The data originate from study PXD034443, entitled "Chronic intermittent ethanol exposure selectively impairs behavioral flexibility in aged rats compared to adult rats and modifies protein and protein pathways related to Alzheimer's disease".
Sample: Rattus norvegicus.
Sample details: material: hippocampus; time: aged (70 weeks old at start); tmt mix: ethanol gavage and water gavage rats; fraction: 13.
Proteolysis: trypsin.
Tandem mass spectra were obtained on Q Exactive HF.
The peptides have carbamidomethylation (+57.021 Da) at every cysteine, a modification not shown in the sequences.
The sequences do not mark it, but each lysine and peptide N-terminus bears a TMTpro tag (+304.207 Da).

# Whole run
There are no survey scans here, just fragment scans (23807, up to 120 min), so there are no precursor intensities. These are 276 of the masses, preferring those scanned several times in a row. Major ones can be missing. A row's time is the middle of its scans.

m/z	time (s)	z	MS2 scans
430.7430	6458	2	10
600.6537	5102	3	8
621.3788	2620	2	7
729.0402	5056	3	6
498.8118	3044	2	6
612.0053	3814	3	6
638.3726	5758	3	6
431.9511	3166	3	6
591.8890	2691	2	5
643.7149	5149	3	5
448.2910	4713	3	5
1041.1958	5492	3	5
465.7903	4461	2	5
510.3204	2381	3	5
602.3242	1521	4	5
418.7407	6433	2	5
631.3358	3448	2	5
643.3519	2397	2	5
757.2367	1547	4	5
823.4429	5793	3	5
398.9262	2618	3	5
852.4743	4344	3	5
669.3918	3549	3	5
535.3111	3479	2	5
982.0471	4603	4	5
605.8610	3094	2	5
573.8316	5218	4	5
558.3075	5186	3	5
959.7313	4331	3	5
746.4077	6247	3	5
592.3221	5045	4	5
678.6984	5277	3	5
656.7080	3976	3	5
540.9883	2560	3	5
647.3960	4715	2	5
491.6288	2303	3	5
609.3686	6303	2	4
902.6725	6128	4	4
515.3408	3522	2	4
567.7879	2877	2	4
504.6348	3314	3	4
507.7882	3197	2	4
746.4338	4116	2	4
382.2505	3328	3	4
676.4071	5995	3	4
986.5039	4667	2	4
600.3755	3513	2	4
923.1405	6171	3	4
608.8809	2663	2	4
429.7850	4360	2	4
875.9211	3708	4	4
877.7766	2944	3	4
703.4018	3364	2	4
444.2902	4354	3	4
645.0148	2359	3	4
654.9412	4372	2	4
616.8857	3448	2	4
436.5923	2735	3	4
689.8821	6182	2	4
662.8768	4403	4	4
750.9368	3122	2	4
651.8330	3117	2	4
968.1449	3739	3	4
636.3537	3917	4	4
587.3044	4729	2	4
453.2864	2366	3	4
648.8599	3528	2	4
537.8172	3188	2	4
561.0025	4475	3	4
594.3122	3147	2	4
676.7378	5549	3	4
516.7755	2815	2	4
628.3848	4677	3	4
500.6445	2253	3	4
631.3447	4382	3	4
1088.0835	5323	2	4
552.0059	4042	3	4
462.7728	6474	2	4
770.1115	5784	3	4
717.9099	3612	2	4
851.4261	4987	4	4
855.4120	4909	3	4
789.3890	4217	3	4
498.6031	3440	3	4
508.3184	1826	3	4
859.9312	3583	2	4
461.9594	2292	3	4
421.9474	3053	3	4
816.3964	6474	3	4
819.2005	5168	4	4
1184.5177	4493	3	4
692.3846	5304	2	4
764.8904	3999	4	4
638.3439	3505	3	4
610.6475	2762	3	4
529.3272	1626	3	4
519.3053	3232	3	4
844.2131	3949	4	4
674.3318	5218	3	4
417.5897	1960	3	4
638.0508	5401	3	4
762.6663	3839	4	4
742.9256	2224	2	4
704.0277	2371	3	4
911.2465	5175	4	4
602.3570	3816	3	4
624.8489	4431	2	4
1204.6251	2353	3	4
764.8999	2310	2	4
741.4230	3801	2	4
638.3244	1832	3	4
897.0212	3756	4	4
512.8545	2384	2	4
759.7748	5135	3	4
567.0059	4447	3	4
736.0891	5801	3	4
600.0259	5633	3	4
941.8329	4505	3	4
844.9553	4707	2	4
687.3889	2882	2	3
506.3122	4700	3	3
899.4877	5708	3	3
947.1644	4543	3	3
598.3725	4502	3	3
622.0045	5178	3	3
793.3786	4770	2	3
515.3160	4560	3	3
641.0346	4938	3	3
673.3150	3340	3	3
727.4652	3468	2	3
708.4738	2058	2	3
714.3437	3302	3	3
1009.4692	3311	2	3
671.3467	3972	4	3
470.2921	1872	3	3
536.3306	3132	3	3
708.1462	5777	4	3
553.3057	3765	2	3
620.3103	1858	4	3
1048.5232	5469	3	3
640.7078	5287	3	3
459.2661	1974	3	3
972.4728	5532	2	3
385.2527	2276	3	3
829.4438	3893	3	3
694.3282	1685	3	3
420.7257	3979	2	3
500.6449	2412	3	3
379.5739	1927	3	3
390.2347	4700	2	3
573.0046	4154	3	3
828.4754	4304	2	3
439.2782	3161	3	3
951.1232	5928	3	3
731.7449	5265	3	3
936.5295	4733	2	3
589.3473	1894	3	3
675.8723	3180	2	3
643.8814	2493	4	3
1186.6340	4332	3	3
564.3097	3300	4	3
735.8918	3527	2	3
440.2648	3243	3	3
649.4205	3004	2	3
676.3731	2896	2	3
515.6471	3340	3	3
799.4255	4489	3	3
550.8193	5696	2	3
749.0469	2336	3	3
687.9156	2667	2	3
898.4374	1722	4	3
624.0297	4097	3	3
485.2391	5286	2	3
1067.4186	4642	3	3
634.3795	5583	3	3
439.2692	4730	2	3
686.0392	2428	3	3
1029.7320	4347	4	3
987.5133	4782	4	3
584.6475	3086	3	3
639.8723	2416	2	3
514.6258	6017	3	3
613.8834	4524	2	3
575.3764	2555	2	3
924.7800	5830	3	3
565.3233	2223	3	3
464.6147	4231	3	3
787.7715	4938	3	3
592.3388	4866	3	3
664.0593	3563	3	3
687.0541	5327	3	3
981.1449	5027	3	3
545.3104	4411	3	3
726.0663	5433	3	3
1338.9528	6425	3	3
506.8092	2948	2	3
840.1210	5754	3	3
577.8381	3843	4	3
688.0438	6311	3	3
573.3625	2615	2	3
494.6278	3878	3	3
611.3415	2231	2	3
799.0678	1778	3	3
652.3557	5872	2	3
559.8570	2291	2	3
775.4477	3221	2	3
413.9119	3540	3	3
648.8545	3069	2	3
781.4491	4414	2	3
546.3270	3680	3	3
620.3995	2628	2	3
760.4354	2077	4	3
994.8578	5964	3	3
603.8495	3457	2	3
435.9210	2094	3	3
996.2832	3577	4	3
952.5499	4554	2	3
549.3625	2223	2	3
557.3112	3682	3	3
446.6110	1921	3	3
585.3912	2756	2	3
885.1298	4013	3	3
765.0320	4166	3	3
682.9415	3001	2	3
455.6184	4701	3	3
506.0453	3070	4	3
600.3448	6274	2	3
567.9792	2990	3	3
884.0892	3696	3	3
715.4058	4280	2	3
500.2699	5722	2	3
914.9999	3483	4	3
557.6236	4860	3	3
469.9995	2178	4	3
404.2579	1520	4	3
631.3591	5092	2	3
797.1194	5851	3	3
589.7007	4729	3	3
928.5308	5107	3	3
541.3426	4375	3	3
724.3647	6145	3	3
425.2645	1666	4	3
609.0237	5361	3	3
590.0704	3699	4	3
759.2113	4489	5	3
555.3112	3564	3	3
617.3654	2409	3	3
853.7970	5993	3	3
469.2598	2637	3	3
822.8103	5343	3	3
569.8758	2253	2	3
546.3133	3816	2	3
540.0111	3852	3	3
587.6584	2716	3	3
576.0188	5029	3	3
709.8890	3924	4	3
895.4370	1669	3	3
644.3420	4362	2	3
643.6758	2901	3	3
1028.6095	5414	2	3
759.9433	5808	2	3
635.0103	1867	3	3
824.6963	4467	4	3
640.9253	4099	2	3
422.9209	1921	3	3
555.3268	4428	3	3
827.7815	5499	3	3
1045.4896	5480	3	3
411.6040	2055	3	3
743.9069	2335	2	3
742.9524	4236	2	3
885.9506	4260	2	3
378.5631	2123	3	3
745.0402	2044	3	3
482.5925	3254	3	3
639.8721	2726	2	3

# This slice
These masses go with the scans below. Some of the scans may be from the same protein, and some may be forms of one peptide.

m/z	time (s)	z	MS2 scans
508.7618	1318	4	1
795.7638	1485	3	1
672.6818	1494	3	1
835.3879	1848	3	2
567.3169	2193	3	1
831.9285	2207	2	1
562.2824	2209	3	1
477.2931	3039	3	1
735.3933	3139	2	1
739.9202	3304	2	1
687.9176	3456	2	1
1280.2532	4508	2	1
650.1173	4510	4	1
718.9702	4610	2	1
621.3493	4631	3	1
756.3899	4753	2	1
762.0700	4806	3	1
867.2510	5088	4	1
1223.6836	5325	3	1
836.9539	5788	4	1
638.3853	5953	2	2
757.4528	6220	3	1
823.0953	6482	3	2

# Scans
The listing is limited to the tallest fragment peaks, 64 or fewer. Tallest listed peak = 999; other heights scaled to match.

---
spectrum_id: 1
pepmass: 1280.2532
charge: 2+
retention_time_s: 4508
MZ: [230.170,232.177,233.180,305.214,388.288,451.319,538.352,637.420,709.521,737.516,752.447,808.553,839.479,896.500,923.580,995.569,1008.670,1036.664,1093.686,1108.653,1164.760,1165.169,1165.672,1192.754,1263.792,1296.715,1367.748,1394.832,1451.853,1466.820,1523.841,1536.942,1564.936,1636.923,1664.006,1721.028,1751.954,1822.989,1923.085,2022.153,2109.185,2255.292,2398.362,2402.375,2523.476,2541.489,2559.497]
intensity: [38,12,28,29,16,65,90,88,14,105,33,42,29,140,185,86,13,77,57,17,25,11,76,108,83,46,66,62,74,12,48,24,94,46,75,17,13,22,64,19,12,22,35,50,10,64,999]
Ions assigned: y(1)+ +K (451.319); y(2)+ +S (538.352); y(3)+ +V (637.420); y(4)+ +D (752.447); y(5)+ +S (839.479); y(6)+ +G (896.500); y(7)+ +V (995.569); y(8)+ +I (1108.653); y(9)+ +G (1165.672); y(10)+ +M (1296.715); y(11)+ +A (1367.748); y(12)+ +V (1466.820); y(13)+ +G (1523.841); y(14)+ +I (1636.923); y(15)+ +D (1751.954); y(16)+ +A (1822.989); b(1)+ +K (737.516); b(2)+ +A (808.553); b(3)+ +D (923.580); b(4)+ +I (1036.664); b(5)+ +G (1093.686); b(6)+ +V (1192.754); b(7)+ +A (1263.792); b(8)+ +M (1394.832); b(9)+ +G (1451.853); b(10)+ +I (1564.936); b(11)+ +V (1664.006); b(12)+ +G (1721.028); b(14)+ +SD (1923.085); b(15)+ +V (2022.153); b(16)+ +S (2109.185); a(1)+ (709.521); a(4)+ (1008.670); a(6)+ (1164.760); a(10)+ (1536.942); p+ (2559.497); whole tag (305.214)
Possible sequences:
1. KADIGVAMGIVGSDVSK (prob. 99%)

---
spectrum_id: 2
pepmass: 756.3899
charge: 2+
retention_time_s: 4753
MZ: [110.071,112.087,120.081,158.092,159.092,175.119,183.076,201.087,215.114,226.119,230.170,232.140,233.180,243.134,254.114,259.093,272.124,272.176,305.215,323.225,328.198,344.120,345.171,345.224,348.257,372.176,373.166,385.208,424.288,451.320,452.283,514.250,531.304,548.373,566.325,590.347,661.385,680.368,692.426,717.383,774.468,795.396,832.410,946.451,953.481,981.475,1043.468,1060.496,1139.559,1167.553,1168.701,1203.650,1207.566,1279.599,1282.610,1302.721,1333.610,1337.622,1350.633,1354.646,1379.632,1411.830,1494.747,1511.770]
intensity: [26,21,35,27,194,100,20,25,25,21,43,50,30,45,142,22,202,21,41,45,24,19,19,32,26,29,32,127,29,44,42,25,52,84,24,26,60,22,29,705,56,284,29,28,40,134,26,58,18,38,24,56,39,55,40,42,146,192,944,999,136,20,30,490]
Ions assigned: y(1)+ +R (175.119); y(2)+ +G (232.140); y(3)+ +I (345.224); y(4)+ +W (531.304); y(5)+ +W (717.383); y(6)+ +D (832.410); y(7)+ +N (946.451); y(8)+ +N (1060.496); b(1)+ +F (452.283); b(2)+ +N (566.325); b(3)+ +N (680.368); b(4)+ +D (795.396); b(5)+ +W (981.475); b(6)+ +W (1167.553); y(1)-NH3+ (158.092); y(2)-NH3+ (215.114); y(3)-NH3+ (328.198); y(8)-NH3+ (1043.468); a(1)+ (424.288); a(5)+ (953.481); a(6)+ (1139.559); p+ (1511.770); NND internal (344.120); R-NH3 immonium (112.087); F immonium (120.081); W immonium (159.092); whole tag (305.215)
Possible sequences:
1. FNNDWWIGR (prob. 99%)

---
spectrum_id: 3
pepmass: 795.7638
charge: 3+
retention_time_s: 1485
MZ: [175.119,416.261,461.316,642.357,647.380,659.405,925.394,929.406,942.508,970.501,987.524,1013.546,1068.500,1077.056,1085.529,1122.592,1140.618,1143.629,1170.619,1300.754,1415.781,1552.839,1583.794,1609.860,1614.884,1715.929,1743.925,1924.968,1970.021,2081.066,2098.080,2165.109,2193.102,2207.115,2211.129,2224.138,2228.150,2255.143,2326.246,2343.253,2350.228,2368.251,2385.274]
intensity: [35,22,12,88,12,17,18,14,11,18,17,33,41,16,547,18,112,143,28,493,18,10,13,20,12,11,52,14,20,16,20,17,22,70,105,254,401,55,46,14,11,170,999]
Ions assigned: y(1)+ +R (175.119); y(3)+ +QL (416.261); y(5)+ +PE (642.357); y(8)+ +PKE (1300.754); y(9)+ +D (1415.781); y(10)+ +H (1552.839); y(11)+ +G (1609.860); y(14)+ +GEE (1924.968); b(1)+ +R (461.316); b(3)+ +GE (647.380); b(6)+ +EGH (970.501); b(7)+ +D (1085.529); b(9)+ +PK (1614.884); b(10)+ +E (1743.925); b(12)+ +PE (1970.021); b(13)+ +Q (2098.080); b(7)-NH3+ (1068.500); b(13)-NH3+ (2081.066); a(6)+ (942.508); a(10)+ (1715.929); p+ (2385.274); PKE internal (659.405)
Possible sequences:
1. RGEEGHDPKEPEQLR (prob. 99%)

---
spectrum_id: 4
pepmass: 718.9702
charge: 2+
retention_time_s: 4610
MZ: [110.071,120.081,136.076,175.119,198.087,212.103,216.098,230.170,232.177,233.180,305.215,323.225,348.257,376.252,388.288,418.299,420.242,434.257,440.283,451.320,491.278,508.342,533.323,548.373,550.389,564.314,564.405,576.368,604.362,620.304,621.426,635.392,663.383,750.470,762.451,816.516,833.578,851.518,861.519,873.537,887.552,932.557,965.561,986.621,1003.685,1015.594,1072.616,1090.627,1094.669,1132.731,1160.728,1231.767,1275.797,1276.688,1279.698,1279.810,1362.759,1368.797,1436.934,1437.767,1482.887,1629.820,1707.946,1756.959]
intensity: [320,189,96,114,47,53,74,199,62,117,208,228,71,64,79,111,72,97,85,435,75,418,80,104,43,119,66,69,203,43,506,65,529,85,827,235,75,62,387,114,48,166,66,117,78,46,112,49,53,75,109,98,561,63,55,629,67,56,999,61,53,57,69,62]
Ions assigned: y(1)+ +K (451.320); y(2)+ +L (564.405); y(3)+ +G (621.426); y(5)+ +LV (833.578); y(7)+ +GL (1003.685); b(1)+ +E (434.257); b(2)+ +G (491.278); b(3)+ +L (604.362); b(5)+ +LV (816.516); b(6)+ +G (873.537); b(7)+ +L (986.621); a(3)+ (576.368); p+ (1436.934); whole tag (305.215)
Possible sequences:
1. EGLLVGLK (prob. 70%)
Apparently also in the isolation window: AMGVVVATGVNTEIGK [z=3] - y(2)+ (508.342); b(3)+ (564.314); b(4)+ (663.383); y(4)+ (750.470); b(5)+ (762.451); y(5)+ (851.518); b(6)+ (861.519); b(7)+ (932.557); y(6)+ (965.561); b(9)+ (1090.627)

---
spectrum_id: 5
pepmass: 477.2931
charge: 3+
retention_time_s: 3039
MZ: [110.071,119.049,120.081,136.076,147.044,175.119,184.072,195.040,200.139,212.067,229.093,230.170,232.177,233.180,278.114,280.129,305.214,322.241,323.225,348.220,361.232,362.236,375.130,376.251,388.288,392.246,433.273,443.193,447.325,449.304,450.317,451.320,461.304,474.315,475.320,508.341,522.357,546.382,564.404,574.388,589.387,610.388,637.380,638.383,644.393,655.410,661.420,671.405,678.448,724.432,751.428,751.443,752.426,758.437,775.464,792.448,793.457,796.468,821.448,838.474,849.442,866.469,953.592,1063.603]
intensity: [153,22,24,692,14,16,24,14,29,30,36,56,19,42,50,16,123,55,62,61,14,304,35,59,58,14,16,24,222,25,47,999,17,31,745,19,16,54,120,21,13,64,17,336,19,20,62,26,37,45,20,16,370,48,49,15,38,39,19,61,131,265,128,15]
Ions assigned: y(1)+ +K (451.320); y(2)+ +I (564.404); y(3)+ +N (678.448); b(1)+ +G (362.236); b(2)+ +I (475.320); b(3)+ +Y (638.383); b(4)+ +N (752.426); b(5)+ +N (866.469); y(3)-NH3+ (661.420); y(4)-NH3+ (775.464); b(5)-NH3+ (849.442); a(2)+ (447.325); a(3)+ (610.388); a(4)+ (724.432); a(5)+ (838.474); NN internal (229.093); YN internal (278.114); Y immonium (136.076); whole tag (305.214)
Possible sequences:
1. GIYNNIK (prob. 98%)

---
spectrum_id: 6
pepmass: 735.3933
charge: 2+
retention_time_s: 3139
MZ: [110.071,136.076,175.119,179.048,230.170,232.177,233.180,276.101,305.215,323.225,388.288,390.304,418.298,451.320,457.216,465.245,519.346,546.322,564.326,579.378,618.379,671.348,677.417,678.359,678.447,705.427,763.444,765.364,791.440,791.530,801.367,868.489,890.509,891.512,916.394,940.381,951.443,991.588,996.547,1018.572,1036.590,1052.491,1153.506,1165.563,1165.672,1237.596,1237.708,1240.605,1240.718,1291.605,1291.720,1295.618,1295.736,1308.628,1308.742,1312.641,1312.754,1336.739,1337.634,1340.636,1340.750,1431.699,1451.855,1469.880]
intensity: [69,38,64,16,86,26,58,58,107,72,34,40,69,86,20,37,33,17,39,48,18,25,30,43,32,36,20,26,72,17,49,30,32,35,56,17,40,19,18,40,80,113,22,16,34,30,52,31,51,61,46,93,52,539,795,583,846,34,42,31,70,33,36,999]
Ions assigned: y(1)+ +R (175.119); y(6)+ (765.364); y(7)+ +W (951.443); y(8)+ +T (1052.491); b(1)+ +I (418.298); b(2)+ +T (519.346); b(3)+ +W (705.427); b(4)+ +Y (868.489); b(5)+ +Q (996.547); y(4)-NH3+ (457.216); a(1)+ (390.304); Y immonium (136.076); whole tag (305.215)
Possible sequences:
1. ITWYQNGQR (prob. 90%)

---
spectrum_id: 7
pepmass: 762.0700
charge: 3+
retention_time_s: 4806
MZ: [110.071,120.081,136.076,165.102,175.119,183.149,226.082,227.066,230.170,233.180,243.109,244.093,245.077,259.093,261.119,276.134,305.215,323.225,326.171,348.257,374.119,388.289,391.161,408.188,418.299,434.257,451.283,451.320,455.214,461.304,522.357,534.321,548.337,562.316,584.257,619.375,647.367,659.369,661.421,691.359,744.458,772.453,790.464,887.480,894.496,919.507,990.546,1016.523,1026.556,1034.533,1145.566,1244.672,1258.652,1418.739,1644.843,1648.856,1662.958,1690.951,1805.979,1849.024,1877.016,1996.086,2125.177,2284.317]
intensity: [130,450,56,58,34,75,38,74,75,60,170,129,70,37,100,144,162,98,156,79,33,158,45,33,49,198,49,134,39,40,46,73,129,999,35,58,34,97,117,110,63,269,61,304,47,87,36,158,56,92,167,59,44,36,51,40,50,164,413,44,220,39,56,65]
Ions assigned: y(2)+ +QN (261.119); y(3)+ +F (408.188); y(6)+ +KDA (1026.556); b(1)+ +E (434.257); b(2)+ +Q (562.316); b(3)+ +P (659.369); b(4)+ +L (772.453); b(5)+ +D (887.480); b(6)+ +E (1016.523); b(7)+ +E (1145.566); b(8)+ +L (1258.652); b(9)+ +K (1690.951); b(10)+ +D (1805.979); b(11)+ +A (1877.016); y(2)-H2O+ (243.109); y(2)-NH3+ (244.093); y(3)-NH3+ (391.161); b(10)-H2O++ (894.496); a(2)+ (534.321); a(4)+ (744.458); a(9)+ (1662.958); a(11)+ (1849.024); DE-H2O internal (227.066); DE internal (245.077); EE internal (259.093); FQ internal (276.134); PLD internal (326.171); DEE internal (374.119); PLDE internal (455.214); KD internal (548.337); PLDEE internal (584.257); KDA internal (619.375); LKD internal (661.421); ELKD internal (790.464); F immonium (120.081); whole tag (305.215)
Possible sequences:
1. EQPLDEELKDAFQN (prob. 99%)

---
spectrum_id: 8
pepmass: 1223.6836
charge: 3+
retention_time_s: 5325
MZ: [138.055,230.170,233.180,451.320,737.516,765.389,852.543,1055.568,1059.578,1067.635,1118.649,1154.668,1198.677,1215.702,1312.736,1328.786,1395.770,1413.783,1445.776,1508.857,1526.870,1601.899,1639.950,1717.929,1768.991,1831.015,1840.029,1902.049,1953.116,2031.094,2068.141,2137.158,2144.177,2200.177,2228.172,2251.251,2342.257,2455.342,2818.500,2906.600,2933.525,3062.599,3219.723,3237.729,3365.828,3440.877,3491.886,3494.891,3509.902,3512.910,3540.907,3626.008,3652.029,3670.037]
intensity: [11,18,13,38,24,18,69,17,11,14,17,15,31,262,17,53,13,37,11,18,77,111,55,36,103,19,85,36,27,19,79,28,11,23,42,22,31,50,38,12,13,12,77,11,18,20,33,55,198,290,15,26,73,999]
Ions assigned: y(1)+ +K (451.320); y(7)+ (1118.649); y(8)+ +P (1215.702); y(9)+ +L (1328.786); y(11)+ +CI (1601.899); b(1)+ +K (737.516); b(2)+ +D (852.543); b(5)+ +GSA (1067.635); b(6)+ +S (1154.668); b(8)+ +GT (1312.736); b(9)+ +T (1413.783); b(10)+ +L (1526.870); b(11)+ +L (1639.950); b(12)+ +E (1768.991); b(13)+ +A (1840.029); b(14)+ +L (1953.116); b(15)+ +D (2068.141); b(16)+ +C (2228.172); y(8)-NH3+ (1198.677); b(9)-H2O+ (1395.770); b(10)-H2O+ (1508.857); a(16)+ (2200.177)
Possible sequences:
1. KDGSASGTTLLEALDCILPPTRPTDK (prob. 99%)

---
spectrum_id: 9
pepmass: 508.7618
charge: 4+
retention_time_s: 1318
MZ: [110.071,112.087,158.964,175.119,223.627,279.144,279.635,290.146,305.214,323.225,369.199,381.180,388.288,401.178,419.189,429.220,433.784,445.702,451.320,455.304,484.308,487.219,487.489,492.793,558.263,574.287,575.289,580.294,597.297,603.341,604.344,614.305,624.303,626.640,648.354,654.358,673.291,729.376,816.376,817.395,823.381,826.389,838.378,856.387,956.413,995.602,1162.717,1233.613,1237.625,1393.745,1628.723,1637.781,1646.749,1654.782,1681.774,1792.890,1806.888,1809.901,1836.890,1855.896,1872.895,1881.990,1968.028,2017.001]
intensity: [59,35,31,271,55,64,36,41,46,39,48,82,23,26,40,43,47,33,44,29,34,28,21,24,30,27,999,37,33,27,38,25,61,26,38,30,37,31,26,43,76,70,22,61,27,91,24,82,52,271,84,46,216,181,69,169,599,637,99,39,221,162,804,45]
Ions assigned: y(1)+ +R (175.119); y(2)+ +D (290.146); y(3)++ +R (223.627); y(4)+ +E (575.289); y(6)++ +AD (381.180); y(7)++ +E (445.702); b(2)++ +EK (433.784); b(3)+ +E (995.602); b(7)++ (729.376); y(3)-NH3+ (429.220); y(4)-NH3+ (558.263); y(4)-H2O++ (279.144); y(4)-NH3++ (279.635); y(5)-NH3+ (673.291); b(7)-CH4SO+ (1393.745); DER internal (401.178); R-NH3 immonium (112.087); whole tag (305.214)
Possible sequences:
1. EKEM[Oxidation]EADERDR (prob. 99%)

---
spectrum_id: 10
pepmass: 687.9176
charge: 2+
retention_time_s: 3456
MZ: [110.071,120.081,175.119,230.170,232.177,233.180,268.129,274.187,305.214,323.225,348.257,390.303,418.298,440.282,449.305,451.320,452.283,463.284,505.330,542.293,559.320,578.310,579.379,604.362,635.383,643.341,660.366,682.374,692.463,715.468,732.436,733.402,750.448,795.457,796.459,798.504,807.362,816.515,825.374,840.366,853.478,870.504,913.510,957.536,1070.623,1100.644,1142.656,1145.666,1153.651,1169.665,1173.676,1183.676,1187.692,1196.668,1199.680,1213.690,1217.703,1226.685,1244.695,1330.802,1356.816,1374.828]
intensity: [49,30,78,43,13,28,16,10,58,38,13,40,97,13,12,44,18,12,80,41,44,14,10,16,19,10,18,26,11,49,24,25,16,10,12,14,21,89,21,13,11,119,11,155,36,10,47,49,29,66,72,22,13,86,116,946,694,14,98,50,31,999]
Ions assigned: y(1)+ +R (175.119); y(2)+ +V (274.187); y(5)+ +PST (559.320); y(6)+ +T (660.366); y(8)+ +PL (870.504); y(9)+ +S (957.536); b(1)+ +L (418.298); b(2)+ +S (505.330); b(4)+ +PL (715.468); b(5)+ +T (816.515); y(5)-NH3+ (542.293); y(6)-NH3+ (643.341); y(8)-NH3+ (853.478); b(5)-H2O+ (798.504); a(1)+ (390.303); p+ (1374.828); whole tag (305.214)
Possible sequences:
1. LSPLTPSTVR (prob. 99%)

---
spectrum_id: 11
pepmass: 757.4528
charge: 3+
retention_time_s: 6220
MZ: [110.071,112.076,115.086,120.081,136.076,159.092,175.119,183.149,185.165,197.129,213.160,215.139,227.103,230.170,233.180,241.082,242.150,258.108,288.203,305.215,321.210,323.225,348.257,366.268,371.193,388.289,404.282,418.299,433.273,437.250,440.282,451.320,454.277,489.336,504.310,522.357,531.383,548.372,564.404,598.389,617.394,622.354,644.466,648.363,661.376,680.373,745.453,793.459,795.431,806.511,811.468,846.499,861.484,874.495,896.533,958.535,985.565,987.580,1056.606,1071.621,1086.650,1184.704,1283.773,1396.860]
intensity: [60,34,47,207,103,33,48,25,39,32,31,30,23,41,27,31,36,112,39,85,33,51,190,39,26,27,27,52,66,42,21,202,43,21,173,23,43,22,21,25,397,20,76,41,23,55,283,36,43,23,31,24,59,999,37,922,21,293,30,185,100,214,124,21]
Ions assigned: y(7)+ (861.484); y(8)+ +P (958.535); y(9)+ +L (1071.621); y(10)+ +I (1184.704); y(11)+ +V (1283.773); y(12)+ +I (1396.860); b(1)+ +Q (433.273); b(2)+ +A (504.310); b(3)+ +L (617.394); b(4)+ +Q (745.453); b(5)+ +E (874.495); b(6)+ +I (987.580); b(7)+ +V (1086.650); a(5)+ (846.499); IV-CO internal (185.165); IV internal (213.160); PE internal (227.103); LQ internal (242.150); QE internal (258.108); LQE internal (371.193); PSLR internal (454.277); PSLRPE internal (680.373); F immonium (120.081); whole tag (305.215)
Possible sequences:
1. QALQEIVILPSLRPELF (prob. 99%)

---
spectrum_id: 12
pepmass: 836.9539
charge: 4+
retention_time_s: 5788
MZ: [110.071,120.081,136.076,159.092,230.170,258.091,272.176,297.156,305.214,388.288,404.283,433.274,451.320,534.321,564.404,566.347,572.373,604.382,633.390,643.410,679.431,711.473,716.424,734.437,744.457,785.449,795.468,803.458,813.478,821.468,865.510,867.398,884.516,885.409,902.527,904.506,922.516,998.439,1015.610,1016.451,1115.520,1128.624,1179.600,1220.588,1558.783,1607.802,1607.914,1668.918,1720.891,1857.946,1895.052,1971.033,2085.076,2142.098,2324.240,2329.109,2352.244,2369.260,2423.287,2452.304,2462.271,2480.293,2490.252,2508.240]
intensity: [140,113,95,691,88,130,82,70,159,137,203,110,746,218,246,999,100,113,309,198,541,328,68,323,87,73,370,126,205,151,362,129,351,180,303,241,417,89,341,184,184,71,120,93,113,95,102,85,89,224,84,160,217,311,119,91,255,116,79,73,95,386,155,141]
Ions assigned: y(1)+ +K (451.320); y(2)+ +D (566.347); y(3)+ +L (679.431); y(4)+ +W (865.510); y(17)+ (2423.287); b(1)+ +Q (433.274); b(2)+ +T (534.321); b(3)+ +V (633.390); b(4)+ +T (734.437); b(5)+ +S (821.468); b(6)+ +T (922.516); b(8)+ +PC (1179.600); b(11)+ +WIE (1607.802); b(12)+ +L (1720.891); b(13)+ +H (1857.946); b(14)+ +L (1971.033); b(15)+ +N (2085.076); b(16)+ +G (2142.098); b(18)+ +PL (2352.244); b(19)+ +Q (2480.293); b(4)-H2O+ (716.424); b(5)-H2O+ (803.458); b(6)-H2O+ (904.506); b(19)-H2O+ (2462.271); a(18)+ (2324.240); a(19)+ (2452.304); PC internal (258.091); H immonium (110.071); W immonium (159.092); whole tag (305.214)
Possible sequences:
1. QTVTSTPCWIELHLNGPLQWLDK (prob. 99%)

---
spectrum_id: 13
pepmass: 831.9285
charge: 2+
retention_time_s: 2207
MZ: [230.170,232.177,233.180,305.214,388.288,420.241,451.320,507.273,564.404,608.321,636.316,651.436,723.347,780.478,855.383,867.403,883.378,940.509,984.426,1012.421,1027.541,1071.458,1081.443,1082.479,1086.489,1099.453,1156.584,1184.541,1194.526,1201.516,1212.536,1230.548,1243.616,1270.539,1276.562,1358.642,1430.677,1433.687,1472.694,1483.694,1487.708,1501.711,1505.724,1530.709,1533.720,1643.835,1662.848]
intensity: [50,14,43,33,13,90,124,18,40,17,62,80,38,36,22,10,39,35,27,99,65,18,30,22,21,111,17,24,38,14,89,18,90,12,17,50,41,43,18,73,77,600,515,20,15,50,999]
Ions assigned: y(1)+ +K (451.320); y(2)+ +L (564.404); y(3)+ +S (651.436); y(4)+ +E (780.478); y(5)+ +C (940.509); y(6)+ +S (1027.541); y(7)+ +E (1156.584); y(8)+ +S (1243.616); b(1)+ +D (420.241); b(2)+ +S (507.273); b(3)+ +E (636.316); b(4)+ +S (723.347); b(5)+ +C (883.378); b(6)+ +E (1012.421); b(7)+ +S (1099.453); b(8)+ +L (1212.536); b(7)-H2O+ (1081.443); b(8)-H2O+ (1194.526); a(3)+ (608.321); a(5)+ (855.383); a(6)+ (984.426); a(7)+ (1071.458); a(8)+ (1184.541); p+ (1662.848); whole tag (305.214)
Possible sequences:
1. DSESCESLK (prob. 99%)

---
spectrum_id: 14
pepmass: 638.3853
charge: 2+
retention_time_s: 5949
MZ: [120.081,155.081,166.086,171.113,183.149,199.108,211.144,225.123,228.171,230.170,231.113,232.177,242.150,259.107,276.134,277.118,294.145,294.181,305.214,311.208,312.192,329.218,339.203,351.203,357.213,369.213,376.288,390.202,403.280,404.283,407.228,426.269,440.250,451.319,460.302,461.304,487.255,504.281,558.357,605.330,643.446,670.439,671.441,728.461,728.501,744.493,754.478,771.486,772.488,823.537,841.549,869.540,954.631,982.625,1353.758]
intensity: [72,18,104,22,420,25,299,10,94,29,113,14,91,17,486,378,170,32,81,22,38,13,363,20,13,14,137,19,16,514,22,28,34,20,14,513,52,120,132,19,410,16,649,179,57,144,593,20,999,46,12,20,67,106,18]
Ions assigned: y(1)+ +F (166.086); y(2)+ +Q (294.145); y(3)+ +L (407.228); y(4)+ +P (504.281); y(5)+ +T (605.330); b(1)+ +V (404.283); b(2)+ +G (461.304); b(3)+ +P (558.357); b(4)+ +I (671.441); b(5)+ +T (772.488); b(6)+ +P (869.540); b(7)+ +L (982.625); y(2)-H2O+ (276.134); y(2)-NH3+ (277.118); y(3)-NH3+ (390.202); y(4)-NH3+ (487.255); b(5)-H2O+ (754.478); a(1)+ (376.288); a(4)+ (643.446); a(5)+ (744.493); a(6)+ (841.549); a(7)+ (954.631); GP internal (155.081); TP-CO internal (171.113); PI-CO internal (183.149); TP internal (199.108); PI internal (211.144); LQ internal (242.150); PIT-H2O internal (294.181); PIT internal (312.192); PLQ internal (339.203); GPIT internal (369.213); TPLQ internal (440.250); F immonium (120.081); whole tag (305.214)
Possible sequences:
1. VGPITPLQF (prob. 99%)

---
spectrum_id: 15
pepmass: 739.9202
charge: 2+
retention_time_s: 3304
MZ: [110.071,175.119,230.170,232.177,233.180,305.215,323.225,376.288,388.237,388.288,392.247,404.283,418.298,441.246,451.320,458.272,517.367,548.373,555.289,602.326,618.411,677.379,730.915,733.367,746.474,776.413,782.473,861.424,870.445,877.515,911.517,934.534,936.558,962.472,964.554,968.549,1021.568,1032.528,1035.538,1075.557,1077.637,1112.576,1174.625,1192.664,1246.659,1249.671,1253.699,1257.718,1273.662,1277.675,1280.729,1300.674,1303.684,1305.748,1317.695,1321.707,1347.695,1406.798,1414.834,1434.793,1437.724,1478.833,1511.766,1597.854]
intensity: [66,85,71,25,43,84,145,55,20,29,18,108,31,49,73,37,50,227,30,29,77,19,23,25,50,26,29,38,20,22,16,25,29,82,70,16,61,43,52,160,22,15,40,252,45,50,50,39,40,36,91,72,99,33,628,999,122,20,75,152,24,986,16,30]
Ions assigned: y(1)+ +R (175.119); y(4)+ +PSV (458.272); y(6)+ +GS (602.326); y(7)+ +M (733.367); y(8)+ +Q (861.424); y(9)+ +T (962.472); y(10)+ +L (1075.557); b(1)+ +V (404.283); b(2)+ +L (517.367); b(3)+ +T (618.411); b(4)+ +Q (746.474); b(5)+ +M (877.515); b(6)+ +G (934.534); b(7)+ +S (1021.568); y(4)-NH3+ (441.246); a(1)+ (376.288); p-H2O++ (730.915); p+ (1478.833); whole tag (305.215)
Possible sequences:
1. VLTQMGSPSVR (prob. 99%)

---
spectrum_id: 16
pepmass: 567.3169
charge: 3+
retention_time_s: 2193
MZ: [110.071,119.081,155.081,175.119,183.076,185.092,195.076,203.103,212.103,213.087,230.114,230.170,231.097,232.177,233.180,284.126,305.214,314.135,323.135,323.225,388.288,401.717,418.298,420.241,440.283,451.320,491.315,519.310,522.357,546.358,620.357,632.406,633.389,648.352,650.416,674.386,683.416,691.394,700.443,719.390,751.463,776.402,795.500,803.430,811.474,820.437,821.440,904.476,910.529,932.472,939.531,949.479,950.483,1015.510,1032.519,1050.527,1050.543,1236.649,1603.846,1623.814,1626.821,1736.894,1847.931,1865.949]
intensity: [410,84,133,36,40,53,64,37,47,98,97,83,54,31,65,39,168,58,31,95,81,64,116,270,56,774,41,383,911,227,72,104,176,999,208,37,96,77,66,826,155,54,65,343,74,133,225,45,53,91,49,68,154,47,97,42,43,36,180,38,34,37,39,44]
Ions assigned: y(1)+ +K (451.320); y(2)+ +A (522.357); y(3)+ +Q (650.416); y(4)+ +T (751.463); b(1)+ +D (420.241); b(2)+ +V (519.310); b(3)+ +E (648.352); b(4)+ +A (719.390); b(5)+ +T (820.437); b(6)+ +E (949.479); b(7)+ +T (1050.527); y(3)-H2O+ (632.406); y(3)-NH3+ (633.389); b(7)-H2O+ (1032.519); a(2)+ (491.315); a(3)+ (620.357); a(4)+ (691.394); TE-CO internal (203.103); TQ-H2O internal (212.103); TE-H2O internal (213.087); TQ internal (230.114); TE internal (231.097); whole tag (305.214)
Possible sequences:
1. DVEATETQAK (prob. 99%)

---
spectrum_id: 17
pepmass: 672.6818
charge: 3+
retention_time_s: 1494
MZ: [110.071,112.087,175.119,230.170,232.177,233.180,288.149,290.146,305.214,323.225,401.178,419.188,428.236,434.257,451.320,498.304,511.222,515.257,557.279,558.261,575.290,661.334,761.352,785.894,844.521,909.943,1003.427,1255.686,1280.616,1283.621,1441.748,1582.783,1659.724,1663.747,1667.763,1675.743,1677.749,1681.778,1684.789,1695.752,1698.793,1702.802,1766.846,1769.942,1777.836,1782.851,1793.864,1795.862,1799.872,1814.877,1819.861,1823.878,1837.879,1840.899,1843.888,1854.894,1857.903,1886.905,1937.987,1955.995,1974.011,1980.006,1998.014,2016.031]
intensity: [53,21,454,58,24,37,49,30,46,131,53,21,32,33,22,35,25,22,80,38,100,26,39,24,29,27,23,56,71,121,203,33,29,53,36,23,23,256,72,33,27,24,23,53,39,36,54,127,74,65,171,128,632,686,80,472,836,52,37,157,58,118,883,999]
Compared with scan 9, this peptide measures about 15.99 Da lighter. Recurring here: that scan's y(1)+, y(2)+ and y(4)+.
Ions assigned: y(1)+ +R (175.119); y(2)+ +D (290.146); y(4)+ +ER (575.290); y(4)++ (288.149); y(6)+ +AD (761.352); y(8)++ +ME (511.222); y(10)+ +KE (1582.783); b(1)+ +E (434.257); b(3)++ +KE (498.304); b(5)+ +ME (1255.686); b(7)+ +AD (1441.748); b(8)++ +E (785.894); y(3)-H2O+ (428.236); y(4)-H2O+ (557.279); y(4)-NH3+ (558.261); y(8)-H2O+ (1003.427); p+ (2016.031); R-NH3 immonium (112.087); whole tag (305.214)
Possible sequences:
1. EKEMEADERDR (prob. 99%)

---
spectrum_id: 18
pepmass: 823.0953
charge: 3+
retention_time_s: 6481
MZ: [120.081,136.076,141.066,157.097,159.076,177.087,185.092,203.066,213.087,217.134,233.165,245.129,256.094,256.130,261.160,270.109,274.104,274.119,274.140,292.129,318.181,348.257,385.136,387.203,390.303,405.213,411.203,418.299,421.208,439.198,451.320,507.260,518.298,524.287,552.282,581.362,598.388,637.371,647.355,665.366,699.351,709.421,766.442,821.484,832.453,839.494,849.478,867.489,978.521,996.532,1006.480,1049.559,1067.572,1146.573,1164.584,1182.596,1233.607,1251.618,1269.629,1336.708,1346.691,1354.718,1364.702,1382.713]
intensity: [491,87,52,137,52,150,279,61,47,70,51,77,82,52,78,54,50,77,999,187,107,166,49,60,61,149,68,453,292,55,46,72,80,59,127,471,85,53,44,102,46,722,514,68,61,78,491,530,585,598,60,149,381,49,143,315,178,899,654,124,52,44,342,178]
Ions assigned: y(2)+ +SA (177.087); y(3)+ +P (274.140); y(4)+ +F (421.208); b(1)+ +I (418.299); b(2)+ +Y (581.362); b(3)+ +Q (709.421); b(4)+ +G (766.442); b(5)+ +T (867.489); b(6)+ +E (996.532); b(7)+ +A (1067.572); b(8)+ +D (1182.596); b(9)+ +S (1269.629); b(10)+ +I (1382.713); y(2)-H2O+ (159.076); y(3)-H2O+ (256.130); b(5)-H2O+ (849.478); b(6)-H2O+ (978.521); b(7)-H2O+ (1049.559); b(8)-H2O+ (1164.584); b(9)-H2O+ (1251.618); b(10)-H2O+ (1364.702); a(1)+ (390.303); a(5)+ (839.494); a(10)+ (1354.718); PS-CO internal (157.097); PS internal (185.092); DS internal (203.066); FP-CO internal (217.134); IF-CO internal (233.165); FP internal (245.129); ADS-H2O internal (256.094); IF internal (261.160); ADS internal (274.104); YQ internal (292.129); GFL internal (318.181); IFSG internal (405.213); FSGF internal (439.198); F immonium (120.081); Y immonium (136.076)
Possible sequences:
1. IYQGTEADSIFSGFLIFPSA (prob. 99%)

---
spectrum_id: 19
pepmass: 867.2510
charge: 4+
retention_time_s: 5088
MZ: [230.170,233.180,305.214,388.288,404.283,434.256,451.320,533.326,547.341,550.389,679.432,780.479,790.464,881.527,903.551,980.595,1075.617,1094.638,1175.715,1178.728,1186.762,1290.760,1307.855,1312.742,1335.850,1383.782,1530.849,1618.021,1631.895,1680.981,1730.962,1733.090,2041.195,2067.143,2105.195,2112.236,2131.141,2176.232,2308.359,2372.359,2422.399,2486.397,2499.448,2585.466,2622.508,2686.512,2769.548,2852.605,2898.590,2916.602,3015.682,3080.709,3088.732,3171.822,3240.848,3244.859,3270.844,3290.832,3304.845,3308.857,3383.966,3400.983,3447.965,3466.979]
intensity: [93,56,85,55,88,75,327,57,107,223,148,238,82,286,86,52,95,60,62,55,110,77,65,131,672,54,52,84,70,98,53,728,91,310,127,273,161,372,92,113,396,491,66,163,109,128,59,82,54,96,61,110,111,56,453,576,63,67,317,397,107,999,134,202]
Ions assigned: none
Possible sequences: unassigned

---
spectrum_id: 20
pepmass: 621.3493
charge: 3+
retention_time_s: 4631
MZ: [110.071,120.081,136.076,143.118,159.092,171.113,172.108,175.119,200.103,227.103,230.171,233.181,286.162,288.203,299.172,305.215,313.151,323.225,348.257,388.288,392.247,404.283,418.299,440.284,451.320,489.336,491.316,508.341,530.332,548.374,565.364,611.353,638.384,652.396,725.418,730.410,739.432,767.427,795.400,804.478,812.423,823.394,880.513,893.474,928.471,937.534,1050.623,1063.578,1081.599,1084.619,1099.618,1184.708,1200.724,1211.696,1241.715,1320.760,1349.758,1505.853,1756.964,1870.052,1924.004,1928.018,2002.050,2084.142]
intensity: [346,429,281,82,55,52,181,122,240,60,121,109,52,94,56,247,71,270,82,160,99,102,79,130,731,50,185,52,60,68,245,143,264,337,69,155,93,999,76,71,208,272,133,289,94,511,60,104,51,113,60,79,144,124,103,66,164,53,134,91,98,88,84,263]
Ions assigned: y(1)+ +K (451.320); y(2)+ +N (565.364); y(3)+ +S (652.396); y(4)+ +C (812.423); b(1)+ +S (392.247); b(2)+ +V (491.316); b(3)+ +F (638.384); b(4)+ +E (767.427); b(5)+ +I (880.513); b(6)+ +G (937.534); b(7)+ +L (1050.623); y(4)-NH3+ (795.400); a(4)+ (739.432); IG-CO internal (143.118); IG internal (171.113); F immonium (120.081); whole tag (305.215)
Possible sequences:
1. SVFEIGLCSNK (prob. 99%)

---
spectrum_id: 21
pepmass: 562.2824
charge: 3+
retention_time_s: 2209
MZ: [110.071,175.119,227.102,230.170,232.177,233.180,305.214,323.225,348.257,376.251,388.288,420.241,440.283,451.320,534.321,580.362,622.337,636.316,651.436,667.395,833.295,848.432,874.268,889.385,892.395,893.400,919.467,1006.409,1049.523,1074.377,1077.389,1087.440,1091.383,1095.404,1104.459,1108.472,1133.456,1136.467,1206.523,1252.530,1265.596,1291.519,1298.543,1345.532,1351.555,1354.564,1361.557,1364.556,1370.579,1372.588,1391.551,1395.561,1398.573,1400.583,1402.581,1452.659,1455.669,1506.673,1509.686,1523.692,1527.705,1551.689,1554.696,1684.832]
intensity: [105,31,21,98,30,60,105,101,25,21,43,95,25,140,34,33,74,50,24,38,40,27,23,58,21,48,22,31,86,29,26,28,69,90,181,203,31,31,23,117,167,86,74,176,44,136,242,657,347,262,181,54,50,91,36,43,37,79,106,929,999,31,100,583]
Ions assigned: none
Possible sequences: no peptide assigned

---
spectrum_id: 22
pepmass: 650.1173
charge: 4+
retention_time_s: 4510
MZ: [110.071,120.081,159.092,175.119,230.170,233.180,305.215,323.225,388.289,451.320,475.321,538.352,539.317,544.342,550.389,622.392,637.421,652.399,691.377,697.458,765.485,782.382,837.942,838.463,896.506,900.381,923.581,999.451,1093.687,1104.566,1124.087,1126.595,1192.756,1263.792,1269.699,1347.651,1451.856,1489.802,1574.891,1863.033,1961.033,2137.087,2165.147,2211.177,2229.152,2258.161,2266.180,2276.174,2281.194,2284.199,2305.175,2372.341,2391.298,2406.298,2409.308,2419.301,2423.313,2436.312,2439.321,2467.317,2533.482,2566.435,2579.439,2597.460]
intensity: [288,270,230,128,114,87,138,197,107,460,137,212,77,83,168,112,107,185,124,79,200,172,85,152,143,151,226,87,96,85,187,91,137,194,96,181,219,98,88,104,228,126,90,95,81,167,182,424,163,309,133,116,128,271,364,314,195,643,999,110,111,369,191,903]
Compared with scan 1, the neutral mass is about 37.95 Da heavier. Shared peaks include scan 1's b(3)+, b(5)+, b(6)+, b(7)+, b(9)+, y(1)+, y(2)+ and y(3)+. Moved by the same mass: scan 1's b(14)+ to 1961.033.
Ions assigned: y(1)+ +K (451.320); y(2)+ +S (538.352); y(3)+ +V (637.421); y(14)++ (837.942); b(3)+ +KAD (923.581); b(5)+ +IG (1093.687); b(6)+ +V (1192.756); b(7)+ +A (1263.792); b(9)+ +MG (1451.856); b(14)+ (1961.033); p+ (2597.460); whole tag (305.215)
Possible sequences:
1. KADIGVAMGIVGSDVSK plus a calcium ion in place of two protons (+37.947 Da), site not determined (prob. 90%)

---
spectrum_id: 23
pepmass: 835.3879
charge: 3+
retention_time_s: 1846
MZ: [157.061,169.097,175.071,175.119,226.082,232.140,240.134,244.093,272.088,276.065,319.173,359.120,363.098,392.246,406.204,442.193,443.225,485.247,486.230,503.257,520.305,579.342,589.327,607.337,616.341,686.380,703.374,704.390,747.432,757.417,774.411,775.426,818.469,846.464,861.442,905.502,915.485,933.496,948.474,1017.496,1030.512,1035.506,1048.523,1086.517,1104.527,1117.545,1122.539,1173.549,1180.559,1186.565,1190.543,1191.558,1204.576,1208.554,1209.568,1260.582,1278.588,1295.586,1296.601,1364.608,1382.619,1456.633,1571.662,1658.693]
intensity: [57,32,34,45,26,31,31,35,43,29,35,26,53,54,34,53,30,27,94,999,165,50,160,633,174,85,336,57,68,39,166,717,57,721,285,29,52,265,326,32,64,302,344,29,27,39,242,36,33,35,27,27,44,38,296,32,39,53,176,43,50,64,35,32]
Ions assigned: y(1)+ +R (175.119); y(2)+ +G (232.140); y(3)+ +S (319.173); y(4)+ +S (406.204); y(5)+ +P (503.257); y(6)+ +L (616.341); y(7)+ +S (703.374); y(8)+ +A (774.411); y(9)+ +S (861.442); y(10)+ +S (948.474); y(11)+ +S (1035.506); y(12)+ +S (1122.539); y(13)+ +S (1209.568); y(14)+ +S (1296.601); y(15)+ +C (1456.633); y(16)+ +D (1571.662); y(17)+ +S (1658.693); b(1)+ +S (392.246); b(2)+ +Q (520.305); b(3)+ +S (607.337); b(4)+ +P (704.390); b(5)+ +A (775.426); b(6)+ +A (846.464); b(7)+ +S (933.496); b(8)+ +D (1048.523); b(9)+ +C (1208.554); b(10)+ +S (1295.586); b(11)+ +S (1382.619); y(5)-H2O+ (485.247); y(5)-NH3+ (486.230); y(11)-H2O+ (1017.496); y(12)-H2O+ (1104.527); y(13)-H2O+ (1191.558); y(14)-H2O+ (1278.588); b(3)-H2O+ (589.327); b(4)-H2O+ (686.380); b(5)-H2O+ (757.417); b(7)-H2O+ (915.485); b(8)-H2O+ (1030.512); b(9)-H2O+ (1190.543); b(11)-H2O+ (1364.608); a(3)+ (579.342); a(5)+ (747.432); a(6)+ (818.469); a(7)+ (905.502); a(9)+ (1180.559); SS-H2O internal (157.061); PA internal (169.097); SS internal (175.071); PAA internal (240.134); DC internal (276.065); SDC internal (363.098); PAASD internal (442.193)
Possible sequences:
1. SQSPAASDCSSSSSSASLPSSGR (prob. 99%)

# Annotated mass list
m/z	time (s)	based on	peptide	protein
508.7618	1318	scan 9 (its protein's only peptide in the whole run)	EKEM[Oxidation]EADERDR	Rbm25 (rests on one peptide)
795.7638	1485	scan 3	RGEEGHDPKEPEQLR	Hnrnpa3
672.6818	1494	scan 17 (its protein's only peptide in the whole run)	EKEMEADERDR	Rbm25 (rests on one peptide)
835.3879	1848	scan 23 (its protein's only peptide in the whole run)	SQSPAASDCSSSSSSASLPSSGR	Bag3 (rests on one peptide)
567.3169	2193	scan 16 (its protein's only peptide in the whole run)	DVEATETQAK	Tgfbrap1 (rests on one peptide)
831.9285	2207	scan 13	DSESCESLK	Plppr4
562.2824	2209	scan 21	unknown	-
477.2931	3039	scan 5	GIYNNIK	Atp2c1
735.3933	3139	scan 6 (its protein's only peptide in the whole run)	ITWYQNGQR	Bcam (rests on one peptide)
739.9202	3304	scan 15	VLTQMGSPSVR	Smad2
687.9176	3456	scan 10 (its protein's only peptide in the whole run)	LSPLTPSTVR	Igdcc4 (rests on one peptide)
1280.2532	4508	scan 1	KADIGVAMGIVGSDVSK	Atp1a1
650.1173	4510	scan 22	KADIGVAMGIVGSDVSK + a calcium ion in place of two protons (+37.947 Da) (site open)	Atp1a1
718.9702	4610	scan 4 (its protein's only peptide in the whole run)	EGLLVGLK (uncertain)	Ift122, if the peptide is right (rests on one peptide)
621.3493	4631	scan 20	SVFEIGLCSNK	Atp2c1
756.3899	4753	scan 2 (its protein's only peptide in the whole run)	FNNDWWIGR	Cacnb2 (rests on one peptide)
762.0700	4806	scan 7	EQPLDEELKDAFQN	Atp1a1
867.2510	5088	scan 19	unknown	-
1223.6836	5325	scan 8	KDGSASGTTLLEALDCILPPTRPTDK	Eef1a1
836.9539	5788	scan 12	QTVTSTPCWIELHLNGPLQWLDK	Smad2 (or a close relative)
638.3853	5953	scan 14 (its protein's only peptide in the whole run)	VGPITPLQF	Blmh (rests on one peptide)
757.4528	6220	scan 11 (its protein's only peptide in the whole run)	QALQEIVILPSLRPELF	Spast (rests on one peptide)
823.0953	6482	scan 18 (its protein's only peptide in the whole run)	IYQGTEADSIFSGFLIFPSA	C1qa (rests on one peptide)

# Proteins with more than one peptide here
- Scans 1, 7 and 22: 2 peptides of Sodium/potassium-transporting ATPase subunit alpha-1 (Atp1a1, P06685). These scans cover residues 527-540 and 727-743 of its 1023 residues.
- Scans 5 and 20: 2 peptides of Calcium-transporting ATPase type 2C member 1 (Atp2c1, Q64566). These scans cover residues 694-700 and 832-842 of its 919 residues.
- Scans 12 and 15: 2 peptides of Mothers against decapentaplegic homolog 2 (Smad2, O70436). These scans cover residues 429-462 of its 467 residues. 1 of the peptides could also come from a close relative.